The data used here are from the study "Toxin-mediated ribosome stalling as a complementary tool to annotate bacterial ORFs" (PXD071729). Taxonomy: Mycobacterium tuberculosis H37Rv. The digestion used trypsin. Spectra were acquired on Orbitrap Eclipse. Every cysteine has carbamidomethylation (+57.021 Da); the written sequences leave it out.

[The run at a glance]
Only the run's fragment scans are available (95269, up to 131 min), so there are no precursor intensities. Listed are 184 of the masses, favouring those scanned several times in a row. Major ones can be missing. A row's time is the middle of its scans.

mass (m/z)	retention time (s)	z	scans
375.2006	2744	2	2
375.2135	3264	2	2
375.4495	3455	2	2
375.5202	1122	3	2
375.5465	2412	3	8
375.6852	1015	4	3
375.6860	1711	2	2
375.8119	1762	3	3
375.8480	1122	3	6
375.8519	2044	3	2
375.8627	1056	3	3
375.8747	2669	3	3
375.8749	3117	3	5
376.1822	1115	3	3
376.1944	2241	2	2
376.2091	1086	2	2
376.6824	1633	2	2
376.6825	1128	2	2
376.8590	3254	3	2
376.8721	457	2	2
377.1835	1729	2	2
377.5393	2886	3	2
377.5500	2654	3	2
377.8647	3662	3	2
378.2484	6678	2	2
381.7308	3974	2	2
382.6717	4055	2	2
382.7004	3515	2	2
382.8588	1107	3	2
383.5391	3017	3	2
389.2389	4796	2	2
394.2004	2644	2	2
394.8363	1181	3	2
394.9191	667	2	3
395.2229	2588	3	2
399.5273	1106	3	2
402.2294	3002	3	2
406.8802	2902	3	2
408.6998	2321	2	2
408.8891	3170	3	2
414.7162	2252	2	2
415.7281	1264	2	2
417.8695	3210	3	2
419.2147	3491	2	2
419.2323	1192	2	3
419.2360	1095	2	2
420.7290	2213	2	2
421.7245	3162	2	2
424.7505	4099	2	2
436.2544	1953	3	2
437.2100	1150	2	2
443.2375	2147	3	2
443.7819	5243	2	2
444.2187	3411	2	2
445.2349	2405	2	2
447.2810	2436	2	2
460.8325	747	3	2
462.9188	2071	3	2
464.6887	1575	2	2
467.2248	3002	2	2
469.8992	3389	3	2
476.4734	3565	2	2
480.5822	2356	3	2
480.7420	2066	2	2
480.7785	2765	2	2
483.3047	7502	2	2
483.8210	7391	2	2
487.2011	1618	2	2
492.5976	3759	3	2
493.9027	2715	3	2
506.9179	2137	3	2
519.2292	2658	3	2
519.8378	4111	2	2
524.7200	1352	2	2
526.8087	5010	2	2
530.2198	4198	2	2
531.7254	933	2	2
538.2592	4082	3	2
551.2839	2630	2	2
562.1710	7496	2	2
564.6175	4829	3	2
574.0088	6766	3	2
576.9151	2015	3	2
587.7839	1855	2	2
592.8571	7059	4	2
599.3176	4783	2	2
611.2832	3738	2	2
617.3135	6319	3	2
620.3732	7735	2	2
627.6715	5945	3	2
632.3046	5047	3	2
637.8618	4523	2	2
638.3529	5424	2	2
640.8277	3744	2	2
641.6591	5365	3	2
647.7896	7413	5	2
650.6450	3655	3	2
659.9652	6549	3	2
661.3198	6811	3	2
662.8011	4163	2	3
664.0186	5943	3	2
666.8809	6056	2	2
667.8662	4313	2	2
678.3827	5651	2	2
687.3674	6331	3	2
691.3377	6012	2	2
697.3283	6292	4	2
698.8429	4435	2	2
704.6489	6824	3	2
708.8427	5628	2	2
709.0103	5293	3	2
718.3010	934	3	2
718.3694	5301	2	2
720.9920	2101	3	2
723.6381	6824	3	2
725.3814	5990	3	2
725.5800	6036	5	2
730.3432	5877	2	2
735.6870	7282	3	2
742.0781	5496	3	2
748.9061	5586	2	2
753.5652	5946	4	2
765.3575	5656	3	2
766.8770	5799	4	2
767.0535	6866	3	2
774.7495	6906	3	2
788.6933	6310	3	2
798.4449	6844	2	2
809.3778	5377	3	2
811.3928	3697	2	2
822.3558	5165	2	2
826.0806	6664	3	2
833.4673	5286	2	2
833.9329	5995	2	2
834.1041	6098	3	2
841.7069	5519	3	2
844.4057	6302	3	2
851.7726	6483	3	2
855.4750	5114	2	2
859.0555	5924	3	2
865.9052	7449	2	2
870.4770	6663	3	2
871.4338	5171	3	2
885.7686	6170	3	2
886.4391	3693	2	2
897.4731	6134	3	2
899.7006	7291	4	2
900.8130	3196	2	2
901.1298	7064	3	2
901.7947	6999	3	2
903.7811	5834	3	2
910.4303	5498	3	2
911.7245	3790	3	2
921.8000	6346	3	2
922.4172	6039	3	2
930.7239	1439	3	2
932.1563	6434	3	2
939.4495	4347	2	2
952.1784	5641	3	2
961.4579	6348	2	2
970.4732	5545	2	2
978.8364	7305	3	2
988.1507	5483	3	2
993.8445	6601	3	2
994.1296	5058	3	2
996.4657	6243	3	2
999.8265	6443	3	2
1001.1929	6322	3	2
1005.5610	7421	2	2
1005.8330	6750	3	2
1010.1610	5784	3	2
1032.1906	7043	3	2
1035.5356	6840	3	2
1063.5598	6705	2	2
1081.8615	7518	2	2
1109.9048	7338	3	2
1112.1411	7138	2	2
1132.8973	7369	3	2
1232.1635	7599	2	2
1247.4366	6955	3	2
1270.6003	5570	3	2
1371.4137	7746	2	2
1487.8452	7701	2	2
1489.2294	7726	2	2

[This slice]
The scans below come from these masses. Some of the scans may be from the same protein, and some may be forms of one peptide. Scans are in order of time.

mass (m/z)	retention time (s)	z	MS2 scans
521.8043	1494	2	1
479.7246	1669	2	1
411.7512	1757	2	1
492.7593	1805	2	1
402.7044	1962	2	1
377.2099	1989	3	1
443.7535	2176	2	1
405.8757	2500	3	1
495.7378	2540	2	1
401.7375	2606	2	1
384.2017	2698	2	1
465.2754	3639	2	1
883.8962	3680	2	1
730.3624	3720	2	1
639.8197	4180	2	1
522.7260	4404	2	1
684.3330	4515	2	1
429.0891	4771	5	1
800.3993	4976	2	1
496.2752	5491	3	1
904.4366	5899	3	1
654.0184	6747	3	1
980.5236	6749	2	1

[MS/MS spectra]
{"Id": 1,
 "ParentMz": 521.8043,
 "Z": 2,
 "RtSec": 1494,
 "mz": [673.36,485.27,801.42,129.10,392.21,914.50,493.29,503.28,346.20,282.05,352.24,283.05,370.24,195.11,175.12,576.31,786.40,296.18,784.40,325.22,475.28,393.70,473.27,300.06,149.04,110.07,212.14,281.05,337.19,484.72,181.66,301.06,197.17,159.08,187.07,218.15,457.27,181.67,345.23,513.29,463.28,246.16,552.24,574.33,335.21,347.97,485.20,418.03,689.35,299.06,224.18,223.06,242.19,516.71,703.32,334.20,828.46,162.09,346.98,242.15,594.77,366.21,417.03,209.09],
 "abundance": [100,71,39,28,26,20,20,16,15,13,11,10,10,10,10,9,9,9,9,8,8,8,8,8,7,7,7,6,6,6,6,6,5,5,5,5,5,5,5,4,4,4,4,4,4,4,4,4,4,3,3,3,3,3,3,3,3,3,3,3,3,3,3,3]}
Best hit: KIQPSGSVAR
Assignment confidence: 99%
Annotation: 673.36 y7; 801.42 y8; 392.21 y8-H2O++; 914.50 y9; 352.24 b3-H2O; 370.24 b3; 175.12 y1; 576.31 y6; 784.40 y8-NH3; 337.19 y7++; 345.23 y3; 513.29 precursor-NH3++; 246.16 y2; 224.18 b2-H2O; 242.19 b2; 242.15 internal IQ

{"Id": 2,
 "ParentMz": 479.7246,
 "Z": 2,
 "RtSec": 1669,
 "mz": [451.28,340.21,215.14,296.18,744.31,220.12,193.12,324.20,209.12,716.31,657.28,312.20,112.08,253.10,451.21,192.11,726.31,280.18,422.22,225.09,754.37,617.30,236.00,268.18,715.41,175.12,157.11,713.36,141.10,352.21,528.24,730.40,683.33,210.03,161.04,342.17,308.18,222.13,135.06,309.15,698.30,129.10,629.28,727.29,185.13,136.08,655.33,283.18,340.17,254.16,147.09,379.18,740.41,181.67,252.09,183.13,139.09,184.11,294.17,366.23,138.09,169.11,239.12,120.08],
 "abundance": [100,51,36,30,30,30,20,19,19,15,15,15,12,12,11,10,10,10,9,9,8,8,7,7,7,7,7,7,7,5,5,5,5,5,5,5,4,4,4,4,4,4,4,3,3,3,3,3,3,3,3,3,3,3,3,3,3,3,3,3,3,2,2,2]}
Best hit: RPCNESPV
Assignment confidence: 98%
Annotation: 215.14 y2; 744.31 b6; 716.31 a6; 657.28 b5; 528.24 b4; 629.28 a5; 727.29 b6-NH3; 254.16 b2

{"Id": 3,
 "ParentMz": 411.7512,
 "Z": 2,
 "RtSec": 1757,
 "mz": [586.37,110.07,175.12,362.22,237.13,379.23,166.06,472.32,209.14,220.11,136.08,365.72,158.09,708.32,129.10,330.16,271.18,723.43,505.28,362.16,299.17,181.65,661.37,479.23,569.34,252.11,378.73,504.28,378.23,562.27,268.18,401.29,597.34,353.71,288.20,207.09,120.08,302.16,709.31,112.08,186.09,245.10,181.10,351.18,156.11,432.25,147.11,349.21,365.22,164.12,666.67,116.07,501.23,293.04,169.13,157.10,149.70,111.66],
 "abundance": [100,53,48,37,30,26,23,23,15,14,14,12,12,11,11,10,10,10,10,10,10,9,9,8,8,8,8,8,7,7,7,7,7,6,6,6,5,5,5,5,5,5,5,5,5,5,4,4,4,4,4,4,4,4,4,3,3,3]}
Best hit: VHNAIIR
Assignment confidence: 99%
Annotation: 586.37 y5; 110.07 imm(H); 175.12 y1; 362.22 y6++; 237.13 b2; 472.32 y4; 209.14 a2; 158.09 y1-NH3; 271.18 y2-NH3; 723.43 y6; 299.17 internal NAI; 569.34 y5-NH3; 252.11 internal HN; 401.29 y3; 353.71 y6-NH3++; 288.20 y2; 186.09 internal NA; 351.18 b3

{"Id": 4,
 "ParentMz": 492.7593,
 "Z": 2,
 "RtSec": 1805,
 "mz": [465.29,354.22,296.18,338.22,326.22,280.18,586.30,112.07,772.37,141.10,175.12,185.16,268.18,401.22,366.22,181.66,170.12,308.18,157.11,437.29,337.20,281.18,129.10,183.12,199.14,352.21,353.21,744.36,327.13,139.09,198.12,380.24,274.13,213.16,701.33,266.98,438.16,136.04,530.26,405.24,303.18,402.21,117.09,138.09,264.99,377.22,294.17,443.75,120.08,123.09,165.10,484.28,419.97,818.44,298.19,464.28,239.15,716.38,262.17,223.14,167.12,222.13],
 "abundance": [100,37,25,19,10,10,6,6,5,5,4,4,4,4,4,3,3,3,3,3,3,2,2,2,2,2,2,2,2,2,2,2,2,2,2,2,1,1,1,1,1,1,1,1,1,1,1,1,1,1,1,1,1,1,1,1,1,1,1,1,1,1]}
Best hit: LVADGPEQR
Assignment confidence: 90%
Annotation: 586.30 y5; 772.37 y7; 175.12 y1; 185.16 a2; 157.11 y1-H2O; 213.16 b2; 701.33 y6; 303.18 y2

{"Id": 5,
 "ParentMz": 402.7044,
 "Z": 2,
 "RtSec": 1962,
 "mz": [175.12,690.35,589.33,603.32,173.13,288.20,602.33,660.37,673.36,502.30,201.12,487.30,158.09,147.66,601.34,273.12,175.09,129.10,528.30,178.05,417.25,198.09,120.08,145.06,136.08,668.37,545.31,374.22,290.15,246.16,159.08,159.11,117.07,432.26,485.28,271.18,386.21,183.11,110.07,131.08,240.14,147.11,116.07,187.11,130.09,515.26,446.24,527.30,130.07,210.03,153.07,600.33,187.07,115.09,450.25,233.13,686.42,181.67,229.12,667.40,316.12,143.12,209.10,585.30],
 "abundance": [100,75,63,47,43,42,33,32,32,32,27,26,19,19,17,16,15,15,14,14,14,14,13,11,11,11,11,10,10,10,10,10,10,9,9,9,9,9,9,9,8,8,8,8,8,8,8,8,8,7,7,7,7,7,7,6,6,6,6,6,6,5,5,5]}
Best hit: MADLQAR
Assignment confidence: 99%
Annotation: 175.12 y1; 602.33 y5; 673.36 y6; 487.30 y4; 158.09 y1-NH3; 175.09 a2; 374.22 y3; 246.16 y2; 585.30 y5-NH3

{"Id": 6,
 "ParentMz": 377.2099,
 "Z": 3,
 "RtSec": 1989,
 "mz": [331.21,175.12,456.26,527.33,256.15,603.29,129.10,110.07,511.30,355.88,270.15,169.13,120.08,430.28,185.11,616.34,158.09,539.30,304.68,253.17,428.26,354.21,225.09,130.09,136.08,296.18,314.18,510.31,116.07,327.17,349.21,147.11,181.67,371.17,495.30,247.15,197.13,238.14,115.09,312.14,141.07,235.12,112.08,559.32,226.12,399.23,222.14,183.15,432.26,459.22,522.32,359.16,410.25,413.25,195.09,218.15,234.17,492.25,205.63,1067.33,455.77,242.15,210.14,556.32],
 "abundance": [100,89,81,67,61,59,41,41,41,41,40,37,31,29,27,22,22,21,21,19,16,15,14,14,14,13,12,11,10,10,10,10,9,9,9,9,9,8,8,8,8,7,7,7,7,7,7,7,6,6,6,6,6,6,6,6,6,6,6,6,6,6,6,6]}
Best hit: LREGM(ox)PVGVR
Assignment confidence: 99%
Annotation: 331.21 y3; 175.12 y1; 456.26 b4; 527.33 y5; 603.29 b5; 355.88 precursor-CH4SO+++; 430.28 y4; 158.09 y1-NH3; 539.30 b5-CH4SO; 253.17 b2-NH3; 428.26 a4; 314.18 y3-NH3; 510.31 y5-NH3; 399.23 b3; 413.25 y4-NH3

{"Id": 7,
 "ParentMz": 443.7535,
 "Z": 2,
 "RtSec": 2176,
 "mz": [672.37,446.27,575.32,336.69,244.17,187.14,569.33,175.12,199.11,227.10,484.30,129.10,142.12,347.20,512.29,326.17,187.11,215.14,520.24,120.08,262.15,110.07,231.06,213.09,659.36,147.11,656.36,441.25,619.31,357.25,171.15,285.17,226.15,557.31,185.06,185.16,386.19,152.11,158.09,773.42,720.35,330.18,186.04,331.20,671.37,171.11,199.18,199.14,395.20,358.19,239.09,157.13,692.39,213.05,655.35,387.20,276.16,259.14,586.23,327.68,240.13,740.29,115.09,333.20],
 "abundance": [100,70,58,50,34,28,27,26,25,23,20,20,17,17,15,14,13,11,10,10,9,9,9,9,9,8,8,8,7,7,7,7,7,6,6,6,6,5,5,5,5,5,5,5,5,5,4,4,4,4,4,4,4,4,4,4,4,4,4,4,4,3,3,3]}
Best hit: ITPEVATR
Assignment confidence: 99%
Annotation: 672.37 y6; 446.27 y4; 575.32 y5; 336.69 y6++; 187.14 a2; 175.12 y1; 199.11 internal TP; 227.10 internal PE; 347.20 y3; 326.17 internal PEV; 215.14 b2; 557.31 y5-H2O; 158.09 y1-NH3; 773.42 y7; 330.18 y3-NH3; 171.11 internal VA; 259.14 y2-NH3; 327.68 y6-H2O++
Apparently also in the isolation window: RLGGGAPTVEESR (3+, m/z 443.57): 262.15 y2; 441.25 b5; 512.29 b6; 520.24 y4; 619.31 y5; 720.35 y6

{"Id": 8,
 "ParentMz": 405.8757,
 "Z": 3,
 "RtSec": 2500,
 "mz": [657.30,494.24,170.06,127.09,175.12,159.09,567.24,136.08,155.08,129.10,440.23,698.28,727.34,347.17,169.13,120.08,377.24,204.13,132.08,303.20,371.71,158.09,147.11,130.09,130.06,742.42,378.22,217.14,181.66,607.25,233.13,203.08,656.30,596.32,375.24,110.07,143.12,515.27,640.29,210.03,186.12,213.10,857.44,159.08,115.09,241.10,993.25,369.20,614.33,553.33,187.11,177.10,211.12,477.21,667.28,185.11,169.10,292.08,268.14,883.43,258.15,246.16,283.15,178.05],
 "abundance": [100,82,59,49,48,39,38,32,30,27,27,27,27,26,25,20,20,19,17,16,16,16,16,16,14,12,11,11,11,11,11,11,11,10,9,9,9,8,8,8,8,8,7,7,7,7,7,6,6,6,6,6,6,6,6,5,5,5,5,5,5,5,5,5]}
Best hit: WATDARPDVGK
Assignment confidence: 90%
Annotation: 159.09 imm(W); 129.10 y1-H2O; 204.13 y2; 303.20 y3; 371.71 y7++; 147.11 y1; 130.09 y1-NH3; 742.42 y7; 186.12 y2-H2O; 857.44 y8; 187.11 y2-NH3; 258.15 y5++

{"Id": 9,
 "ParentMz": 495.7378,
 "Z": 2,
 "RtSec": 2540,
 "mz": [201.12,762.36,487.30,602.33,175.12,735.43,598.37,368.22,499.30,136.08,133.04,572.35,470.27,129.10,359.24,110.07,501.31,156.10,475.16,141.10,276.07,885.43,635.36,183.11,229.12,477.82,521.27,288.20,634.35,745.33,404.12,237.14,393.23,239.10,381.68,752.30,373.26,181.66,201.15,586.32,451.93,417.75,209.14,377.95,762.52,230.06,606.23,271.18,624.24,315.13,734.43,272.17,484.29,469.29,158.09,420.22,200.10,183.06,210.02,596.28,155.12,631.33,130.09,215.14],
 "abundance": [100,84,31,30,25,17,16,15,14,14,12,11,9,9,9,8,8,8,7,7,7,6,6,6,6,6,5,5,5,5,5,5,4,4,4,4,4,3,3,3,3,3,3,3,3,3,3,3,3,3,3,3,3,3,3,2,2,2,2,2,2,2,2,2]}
Best hit: DICDQAIR
Assignment confidence: 99%
Annotation: 201.12 a2; 762.36 y6; 487.30 y4; 602.33 y5; 175.12 y1; 133.04 imm(C(cam)); 470.27 y4-NH3; 359.24 y3; 475.16 internal CDQA; 276.07 internal CD; 229.12 b2; 288.20 y2; 745.33 y6-NH3; 404.12 internal CDQ; 381.68 y6++; 271.18 y2-NH3; 315.13 internal DQA; 469.29 y4-H2O; 158.09 y1-NH3; 200.10 internal QA

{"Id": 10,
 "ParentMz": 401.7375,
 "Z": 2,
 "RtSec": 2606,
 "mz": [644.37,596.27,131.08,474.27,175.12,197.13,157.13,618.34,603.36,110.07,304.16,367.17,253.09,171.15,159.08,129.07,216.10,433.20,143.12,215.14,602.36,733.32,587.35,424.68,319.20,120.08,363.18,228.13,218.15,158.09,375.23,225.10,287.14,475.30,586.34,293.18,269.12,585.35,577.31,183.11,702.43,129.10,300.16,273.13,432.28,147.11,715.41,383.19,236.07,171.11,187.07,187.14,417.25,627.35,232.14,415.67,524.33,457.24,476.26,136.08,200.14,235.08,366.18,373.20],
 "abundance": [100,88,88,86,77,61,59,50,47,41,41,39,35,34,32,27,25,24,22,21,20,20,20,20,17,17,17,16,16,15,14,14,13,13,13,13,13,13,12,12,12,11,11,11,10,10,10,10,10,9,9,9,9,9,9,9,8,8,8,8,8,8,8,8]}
Best hit: ALGELTAK
Assignment confidence: 90%
Annotation: 157.13 a2; 618.34 y6; 319.20 y3; 218.15 y2; 129.10 y1-H2O; 432.28 y4; 147.11 y1; 200.14 y2-H2O
Apparently also in the isolation window: SAGLGLER (2+, m/z 401.72): 159.08 b2; 175.12 y1; 216.10 b3; 304.16 y2; 417.25 y3; 474.27 y4; 587.35 y5; 644.37 y6; 715.41 y7

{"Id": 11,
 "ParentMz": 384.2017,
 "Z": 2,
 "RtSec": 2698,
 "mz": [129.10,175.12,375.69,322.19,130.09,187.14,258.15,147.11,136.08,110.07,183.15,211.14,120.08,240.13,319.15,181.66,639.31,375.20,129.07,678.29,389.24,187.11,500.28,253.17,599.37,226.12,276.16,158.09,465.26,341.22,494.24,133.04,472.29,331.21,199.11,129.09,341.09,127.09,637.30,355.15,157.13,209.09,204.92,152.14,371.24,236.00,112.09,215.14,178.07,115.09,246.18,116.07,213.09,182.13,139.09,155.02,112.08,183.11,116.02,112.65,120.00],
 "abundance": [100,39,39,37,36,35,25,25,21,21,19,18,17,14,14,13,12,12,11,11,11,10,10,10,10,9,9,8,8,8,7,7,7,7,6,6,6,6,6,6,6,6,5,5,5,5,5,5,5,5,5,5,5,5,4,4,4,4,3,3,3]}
Best hit: unidentified

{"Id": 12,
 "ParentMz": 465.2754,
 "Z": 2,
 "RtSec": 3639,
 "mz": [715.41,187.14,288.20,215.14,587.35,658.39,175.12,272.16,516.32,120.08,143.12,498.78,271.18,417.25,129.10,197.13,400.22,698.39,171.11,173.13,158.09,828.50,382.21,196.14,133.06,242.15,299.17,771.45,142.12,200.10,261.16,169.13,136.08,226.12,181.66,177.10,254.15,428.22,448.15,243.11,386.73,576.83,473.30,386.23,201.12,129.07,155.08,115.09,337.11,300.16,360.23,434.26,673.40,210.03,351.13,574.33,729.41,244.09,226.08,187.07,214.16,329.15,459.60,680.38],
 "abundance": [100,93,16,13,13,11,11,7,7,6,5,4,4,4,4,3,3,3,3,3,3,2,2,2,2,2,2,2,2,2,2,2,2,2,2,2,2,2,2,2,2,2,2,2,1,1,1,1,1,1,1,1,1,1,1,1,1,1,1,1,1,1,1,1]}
Best hit: TLGAAVELR
Assignment confidence: 99%
Annotation: 715.41 y7; 187.14 a2; 288.20 y2; 215.14 b2; 587.35 y5; 658.39 y6; 175.12 y1; 272.16 b3; 516.32 y4; 143.12 internal LG-CO; 271.18 y2-NH3; 417.25 y3; 197.13 b2-H2O; 400.22 y3-NH3; 698.39 y7-NH3; 171.11 internal LG; 158.09 y1-NH3; 828.50 y8; 242.15 internal LGA; 299.17 internal GAAV; 200.10 internal GAA; 254.15 b3-H2O; 129.07 internal GA; 300.16 internal AVE

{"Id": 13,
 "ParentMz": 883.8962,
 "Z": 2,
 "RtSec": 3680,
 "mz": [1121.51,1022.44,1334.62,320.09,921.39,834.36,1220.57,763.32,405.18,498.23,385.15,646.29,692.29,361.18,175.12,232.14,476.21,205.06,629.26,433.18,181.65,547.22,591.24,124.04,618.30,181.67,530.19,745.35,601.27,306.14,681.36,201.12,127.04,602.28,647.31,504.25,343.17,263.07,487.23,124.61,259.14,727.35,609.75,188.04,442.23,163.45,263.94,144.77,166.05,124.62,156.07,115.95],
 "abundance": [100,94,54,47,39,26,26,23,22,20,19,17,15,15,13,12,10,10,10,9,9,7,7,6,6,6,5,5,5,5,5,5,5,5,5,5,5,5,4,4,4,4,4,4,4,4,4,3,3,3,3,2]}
Best hit: GM(ox)DINVVTSAATDDEGR
Assignment confidence: 99%
Annotation: 1121.51 y11; 1022.44 y10; 1334.62 y13; 320.09 b3; 921.39 y9; 834.36 y8; 1220.57 y12; 763.32 y7; 405.18 a4; 646.29 b6; 692.29 y6; 361.18 y3; 175.12 y1; 232.14 y2; 476.21 y4; 205.06 b2; 629.26 b6-NH3; 433.18 b4; 547.22 b5; 591.24 y5; 530.19 b5-NH3; 745.35 b7; 681.36 b7-CH4SO; 201.12 internal VT; 602.28 y12-NH3++; 263.07 internal M(ox)D; 727.35 b7-H2O; 442.23 internal DINV

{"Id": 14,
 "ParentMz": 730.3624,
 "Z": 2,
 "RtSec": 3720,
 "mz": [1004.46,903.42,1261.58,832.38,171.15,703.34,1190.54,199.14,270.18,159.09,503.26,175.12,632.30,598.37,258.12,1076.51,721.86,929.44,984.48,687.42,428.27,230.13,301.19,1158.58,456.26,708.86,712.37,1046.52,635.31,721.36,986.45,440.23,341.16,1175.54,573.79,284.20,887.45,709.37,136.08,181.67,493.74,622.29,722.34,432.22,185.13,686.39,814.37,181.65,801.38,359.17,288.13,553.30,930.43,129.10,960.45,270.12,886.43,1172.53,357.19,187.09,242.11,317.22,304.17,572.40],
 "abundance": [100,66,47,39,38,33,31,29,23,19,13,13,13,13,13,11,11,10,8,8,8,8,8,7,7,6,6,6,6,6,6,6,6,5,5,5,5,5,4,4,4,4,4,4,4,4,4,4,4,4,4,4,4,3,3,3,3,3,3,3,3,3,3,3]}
Best hit: VVAWTAEAEAQER
Assignment confidence: 99%
Annotation: 1004.46 y9; 903.42 y8; 1261.58 y11; 832.38 y7; 171.15 a2; 703.34 y6; 1190.54 y10; 199.14 b2; 270.18 b3; 159.09 imm(W); 503.26 y4; 175.12 y1; 632.30 y5; 258.12 internal AW; 721.86 precursor-NH3++; 428.27 a4; 230.13 internal AW-CO; 456.26 b4; 721.36 precursor-H2O++; 986.45 y9-H2O; 341.16 internal AWT-H2O; 493.74 y9-H2O++; 622.29 y11-H2O++; 432.22 y3; 814.37 y7-H2O; 359.17 internal AWT; 288.13 internal WT; 270.12 internal WT-H2O; 1172.53 y10-H2O; 357.19 internal VAW

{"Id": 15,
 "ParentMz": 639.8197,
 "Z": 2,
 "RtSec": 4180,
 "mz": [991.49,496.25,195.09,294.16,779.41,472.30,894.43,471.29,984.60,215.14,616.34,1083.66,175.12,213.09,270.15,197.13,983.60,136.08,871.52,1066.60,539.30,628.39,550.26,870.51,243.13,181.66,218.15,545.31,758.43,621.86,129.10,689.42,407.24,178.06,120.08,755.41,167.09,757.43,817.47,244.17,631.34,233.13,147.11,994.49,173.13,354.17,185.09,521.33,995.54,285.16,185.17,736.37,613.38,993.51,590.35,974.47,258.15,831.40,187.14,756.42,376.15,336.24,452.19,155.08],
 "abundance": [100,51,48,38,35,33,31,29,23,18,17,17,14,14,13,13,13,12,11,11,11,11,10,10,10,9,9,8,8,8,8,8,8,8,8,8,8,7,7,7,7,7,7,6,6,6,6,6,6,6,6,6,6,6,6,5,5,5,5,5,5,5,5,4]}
Best hit: SSIPDYAEQLR
Assignment confidence: 99%
Annotation: 991.49 y8; 496.25 y8++; 779.41 y6; 894.43 y7; 616.34 y5; 175.12 y1; 270.15 b3-H2O; 136.08 imm(Y); 545.31 y4; 974.47 y8-NH3; 376.15 internal PDY
Apparently also in the isolation window: GHVLLEGVPGVAK (2+, m/z 638.37): 147.11 y1; 195.09 b2; 218.15 y2; 294.16 b3; 407.24 b4; 471.29 y5; 756.42 y8

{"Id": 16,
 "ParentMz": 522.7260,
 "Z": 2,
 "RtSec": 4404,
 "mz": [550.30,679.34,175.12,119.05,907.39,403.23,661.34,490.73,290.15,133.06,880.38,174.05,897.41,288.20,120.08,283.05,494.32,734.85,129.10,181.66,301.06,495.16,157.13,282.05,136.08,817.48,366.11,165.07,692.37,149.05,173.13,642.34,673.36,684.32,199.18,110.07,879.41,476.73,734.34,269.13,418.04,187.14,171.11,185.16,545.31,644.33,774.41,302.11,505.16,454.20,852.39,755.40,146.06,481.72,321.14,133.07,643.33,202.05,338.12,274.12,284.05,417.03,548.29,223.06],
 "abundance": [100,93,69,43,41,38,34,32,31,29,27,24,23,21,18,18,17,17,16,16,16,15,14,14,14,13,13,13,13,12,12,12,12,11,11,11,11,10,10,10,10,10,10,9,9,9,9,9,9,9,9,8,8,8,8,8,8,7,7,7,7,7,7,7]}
Best hit: M(ox)W(diox)EFLDR
Assignment confidence: 90%
Annotation: 550.30 y4; 679.34 y5; 175.12 y1; 403.23 y3; 661.34 y5-H2O; 490.73 precursor-CH4SO++; 290.15 y2; 880.38 y6-NH3; 897.41 y6; 120.08 imm(F); 495.16 b3; 366.11 b2; 879.41 y6-H2O; 302.11 b2-CH4SO; 338.12 a2

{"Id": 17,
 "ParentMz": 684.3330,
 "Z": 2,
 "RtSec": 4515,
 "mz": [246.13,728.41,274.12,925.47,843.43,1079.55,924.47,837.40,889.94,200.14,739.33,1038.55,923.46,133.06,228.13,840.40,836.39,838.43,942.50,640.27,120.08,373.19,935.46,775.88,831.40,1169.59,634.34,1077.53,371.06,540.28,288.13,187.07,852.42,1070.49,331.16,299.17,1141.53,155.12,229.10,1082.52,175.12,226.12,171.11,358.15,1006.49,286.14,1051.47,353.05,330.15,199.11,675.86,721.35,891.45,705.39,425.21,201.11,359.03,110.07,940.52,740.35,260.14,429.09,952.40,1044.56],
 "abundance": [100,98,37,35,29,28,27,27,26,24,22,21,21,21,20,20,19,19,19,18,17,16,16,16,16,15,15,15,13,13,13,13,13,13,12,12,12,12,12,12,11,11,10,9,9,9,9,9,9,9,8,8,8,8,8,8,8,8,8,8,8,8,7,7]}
Best hit: EGVFVDFNQNAK
Assignment confidence: 90%
Annotation: 200.14 y2-H2O; 836.39 y7; 120.08 imm(F); 935.46 y8; 187.07 b2; 1082.52 y9; 286.14 b3; 721.35 y6
Apparently also in the isolation window: NLAM(ox)ALVGDHPGAS (2+, m/z 684.83): 228.13 b2; 299.17 b3; 331.16 y4; 640.27 y7; 739.33 y8; 852.42 y9; 923.46 y10; 1070.49 y11; 1141.53 y12

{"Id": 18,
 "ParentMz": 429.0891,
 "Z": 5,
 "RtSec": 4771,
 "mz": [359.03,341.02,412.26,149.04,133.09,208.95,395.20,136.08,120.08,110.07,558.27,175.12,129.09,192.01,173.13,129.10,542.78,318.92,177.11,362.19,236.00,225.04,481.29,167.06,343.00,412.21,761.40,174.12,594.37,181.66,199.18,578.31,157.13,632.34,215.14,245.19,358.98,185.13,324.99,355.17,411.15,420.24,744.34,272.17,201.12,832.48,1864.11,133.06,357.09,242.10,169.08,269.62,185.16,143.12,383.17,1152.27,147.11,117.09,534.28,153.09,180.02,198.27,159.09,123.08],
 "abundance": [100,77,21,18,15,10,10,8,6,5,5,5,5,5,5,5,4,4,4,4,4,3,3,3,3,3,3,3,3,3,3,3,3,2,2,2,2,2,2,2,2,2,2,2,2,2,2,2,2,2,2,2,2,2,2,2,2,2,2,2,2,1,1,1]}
Best hit: not identified

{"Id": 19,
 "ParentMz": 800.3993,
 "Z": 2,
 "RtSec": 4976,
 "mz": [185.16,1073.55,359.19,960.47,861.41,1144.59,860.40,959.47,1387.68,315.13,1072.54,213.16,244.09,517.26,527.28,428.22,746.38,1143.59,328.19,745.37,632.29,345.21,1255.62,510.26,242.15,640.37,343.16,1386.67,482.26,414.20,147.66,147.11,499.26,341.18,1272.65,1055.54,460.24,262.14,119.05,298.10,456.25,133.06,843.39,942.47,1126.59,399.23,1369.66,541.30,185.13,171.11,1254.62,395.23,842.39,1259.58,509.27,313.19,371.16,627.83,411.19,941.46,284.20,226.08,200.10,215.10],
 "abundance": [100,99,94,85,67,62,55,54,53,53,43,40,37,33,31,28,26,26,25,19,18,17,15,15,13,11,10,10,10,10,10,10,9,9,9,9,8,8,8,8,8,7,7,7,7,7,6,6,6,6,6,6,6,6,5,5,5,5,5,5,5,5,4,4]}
Best hit: no reliable match
Some peaks fit a peptide that may have been co-isolated: LVDQALVDLDGTPDK (2+, m/z 799.92): 147.11 y1; 213.16 b2; 262.14 y2; 328.19 b3; 359.19 y3; 456.25 b4; 460.24 y4; 517.26 y5; 527.28 b5; 632.29 y6; 640.37 b6; 745.37 y7; 860.40 y8; 959.47 y9; 1072.54 y10; 1143.59 y11; 1386.67 y13

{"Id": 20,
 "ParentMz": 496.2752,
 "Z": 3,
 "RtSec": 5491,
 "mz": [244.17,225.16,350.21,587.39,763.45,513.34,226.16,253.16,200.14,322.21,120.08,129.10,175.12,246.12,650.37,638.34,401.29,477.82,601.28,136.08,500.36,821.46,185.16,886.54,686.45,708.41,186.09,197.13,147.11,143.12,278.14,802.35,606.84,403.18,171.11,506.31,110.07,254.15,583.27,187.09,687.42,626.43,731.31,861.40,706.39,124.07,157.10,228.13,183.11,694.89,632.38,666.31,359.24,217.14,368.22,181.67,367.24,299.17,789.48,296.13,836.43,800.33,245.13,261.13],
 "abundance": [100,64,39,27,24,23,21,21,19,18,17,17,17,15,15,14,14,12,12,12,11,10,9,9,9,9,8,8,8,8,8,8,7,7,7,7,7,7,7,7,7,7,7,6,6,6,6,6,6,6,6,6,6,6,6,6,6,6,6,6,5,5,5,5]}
Best hit: DRMPTPYLPVGLK
Assignment confidence: 90%
Annotation: 513.34 y5; 129.10 y1-H2O; 601.28 b5; 136.08 imm(Y); 886.54 y8; 147.11 y1; 403.18 b3; 583.27 b5-H2O; 626.43 y6; 861.40 b7

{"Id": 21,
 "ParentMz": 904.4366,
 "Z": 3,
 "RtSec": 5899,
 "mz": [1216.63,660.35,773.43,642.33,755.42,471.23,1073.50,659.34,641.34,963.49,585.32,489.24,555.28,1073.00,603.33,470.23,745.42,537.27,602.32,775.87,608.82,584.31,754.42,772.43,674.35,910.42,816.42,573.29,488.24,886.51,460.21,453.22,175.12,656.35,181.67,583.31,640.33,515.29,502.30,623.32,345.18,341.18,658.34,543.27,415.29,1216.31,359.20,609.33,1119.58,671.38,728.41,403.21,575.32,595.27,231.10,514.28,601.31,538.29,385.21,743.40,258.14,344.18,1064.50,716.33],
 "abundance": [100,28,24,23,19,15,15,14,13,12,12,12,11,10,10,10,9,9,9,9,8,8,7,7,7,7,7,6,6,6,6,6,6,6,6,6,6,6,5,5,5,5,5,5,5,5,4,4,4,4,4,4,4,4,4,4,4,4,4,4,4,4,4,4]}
Best hit: FFTGLPLDGPDPECVQGHSEPALAR via the M+1 peak
Assignment confidence: 70%
Annotation: 1073.50 y20++ isotope; 1073.00 y20++; 775.87 y14++; 910.42 y17++; 453.22 b4; 175.12 y1; 743.40 y7; 1064.50 y20-NH3++

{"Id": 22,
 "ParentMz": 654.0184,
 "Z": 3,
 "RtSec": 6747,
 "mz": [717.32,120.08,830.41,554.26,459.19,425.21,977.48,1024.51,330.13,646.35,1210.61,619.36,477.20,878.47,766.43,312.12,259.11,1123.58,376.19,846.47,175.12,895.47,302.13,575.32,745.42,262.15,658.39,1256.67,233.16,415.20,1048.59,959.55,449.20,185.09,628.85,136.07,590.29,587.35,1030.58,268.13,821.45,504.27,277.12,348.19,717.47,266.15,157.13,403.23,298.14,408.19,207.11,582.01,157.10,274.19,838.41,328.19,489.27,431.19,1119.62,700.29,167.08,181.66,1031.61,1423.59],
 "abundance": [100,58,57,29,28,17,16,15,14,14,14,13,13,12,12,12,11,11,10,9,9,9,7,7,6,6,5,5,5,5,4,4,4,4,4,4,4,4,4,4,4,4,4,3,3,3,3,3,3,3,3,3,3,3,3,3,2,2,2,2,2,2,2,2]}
Best hit: (ac)-SFVITNPEALTVAATEVR
Assignment confidence: 99%
Annotation: 120.08 imm(F); 646.35 y6; 259.11 b2-H2O; 376.19 b3; 846.47 y8; 175.12 y1; 302.13 internal ATE; 575.32 y5; 745.42 y7; 1256.67 y12; 959.55 y9; 628.85 y12++; 1030.58 y10; 504.27 y4; 277.12 b2; 348.19 a3; 403.23 y3; 298.14 internal PEA; 274.19 y2; 489.27 b4
Apparently also in the isolation window: TGAVALGSAIAGIGYAALVER (3+, m/z 654.03): 587.35 y5; 658.39 y6; 821.45 y7; 878.47 y8; 1119.62 y11

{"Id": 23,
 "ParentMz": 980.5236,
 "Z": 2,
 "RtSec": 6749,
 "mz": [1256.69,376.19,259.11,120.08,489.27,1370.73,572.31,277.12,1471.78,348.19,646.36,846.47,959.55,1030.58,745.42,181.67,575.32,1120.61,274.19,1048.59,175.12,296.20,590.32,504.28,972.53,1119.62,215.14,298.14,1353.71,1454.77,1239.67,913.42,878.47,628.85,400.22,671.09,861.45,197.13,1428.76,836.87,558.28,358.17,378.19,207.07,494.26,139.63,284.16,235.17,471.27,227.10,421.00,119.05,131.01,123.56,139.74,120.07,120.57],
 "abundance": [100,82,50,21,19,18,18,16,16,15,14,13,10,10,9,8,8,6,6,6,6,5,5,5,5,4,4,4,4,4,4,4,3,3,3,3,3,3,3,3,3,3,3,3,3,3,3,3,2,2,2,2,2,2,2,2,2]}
The same neutral mass as scan 22, at another charge and at about the same time. The peaks in common include that scan's y5, y6, y7, y8, y9, y10, y12 and y12++.
Best hit: (ac)-SFVITNPEALTVAATEVR
Assignment confidence: 99%
Annotation: 1256.69 y12; 376.19 b3; 259.11 b2-H2O; 120.08 imm(F); 489.27 b4; 1370.73 y13; 572.31 b5-H2O; 277.12 b2; 1471.78 y14; 348.19 a3; 646.36 y6; 846.47 y8; 959.55 y9; 1030.58 y10; 745.42 y7; 575.32 y5; 274.19 y2; 175.12 y1; 590.32 b5; 504.28 y4; 215.14 internal IT; 298.14 internal PEA; 1353.71 y13-NH3; 913.42 b8-NH3; 628.85 y12++; 197.13 internal IT-H2O; 358.17 b3-H2O; 227.10 internal PE
Apparently also in the isolation window: TGAVALGSAIAGIGYAALVER (2+, m/z 980.55): 400.22 b5; 878.47 y8; 1048.59 y10; 1119.62 y11

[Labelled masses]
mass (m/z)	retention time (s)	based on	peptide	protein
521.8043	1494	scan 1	KIQPSGSVAR	furA
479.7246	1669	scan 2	RPCNESPV	mftC
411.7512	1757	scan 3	VHNAIIR	Conserved protein (O06802)
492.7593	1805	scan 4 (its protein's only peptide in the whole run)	LVADGPEQR	Probable transcriptional regulatory protein (Probably DeoR-family) (I6X658) (rests on one peptide)
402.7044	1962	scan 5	MADLQAR	mbtN
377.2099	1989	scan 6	LREGM(ox)PVGVR	rplE
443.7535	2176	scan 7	ITPEVATR	mftC
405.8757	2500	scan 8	WATDARPDVGK	mbtN
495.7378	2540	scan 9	DICDQAIR	mbtN
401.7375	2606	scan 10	ALGELTAK	Conserved protein (O06802)
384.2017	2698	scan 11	unlabelled	-
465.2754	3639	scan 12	TLGAAVELR	virR
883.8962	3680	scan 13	GM(ox)DINVVTSAATDDEGR	rplE
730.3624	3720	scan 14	VVAWTAEAEAQER	mbtN
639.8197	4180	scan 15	SSIPDYAEQLR	furA
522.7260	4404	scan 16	M(ox)W(diox)EFLDR	rplE
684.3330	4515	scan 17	EGVFVDFNQNAK	DNA ligase D polymerase domain-containing protein (P95226)
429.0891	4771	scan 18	unlabelled	-
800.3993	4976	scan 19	unlabelled	-
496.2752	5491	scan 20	DRMPTPYLPVGLK	Conserved protein (O06802)
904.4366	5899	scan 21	FFTGLPLDGPDPECVQGHSEPALAR via the M+1 peak (uncertain)	mftC, if the peptide is right
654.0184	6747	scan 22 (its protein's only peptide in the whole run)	(ac)-SFVITNPEALTVAATEVR	PE25 (rests on one peptide)
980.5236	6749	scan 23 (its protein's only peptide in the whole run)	(ac)-SFVITNPEALTVAATEVR	PE25 (rests on one peptide)

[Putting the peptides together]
- Scans 1 and 15: 2 peptides of Transcriptional regulator FurA (furA, P9WN87). These scans cover residues 2-12 and 71-80 of its 147 residues.
- Scans 2 and 7: 2 peptides of Mycofactocin maturase MftC (mftC, P9WJ79). These scans cover residues 105-112 and 384-391 of its 391 residues. Scan 21 may belong here too.
- Scans 3, 10 and 20: 3 peptides of Conserved protein (Rv1769, O06802). These scans cover residues 120-127, 223-229 and 334-346 of its 414 residues.
- Scans 5, 8, 9 and 14: 4 peptides of Acyl-[acyl-carrier-protein] dehydrogenase MbtN (mbtN, P9WQF9). These scans cover residues 22-34, 53-63, 104-111 and 280-286 of its 386 residues.
- Scans 6, 13 and 16: 3 peptides of Large ribosomal subunit protein uL5 (rplE, P9WH83). These scans cover residues 86-95, 103-109 and 158-174 of its 187 residues.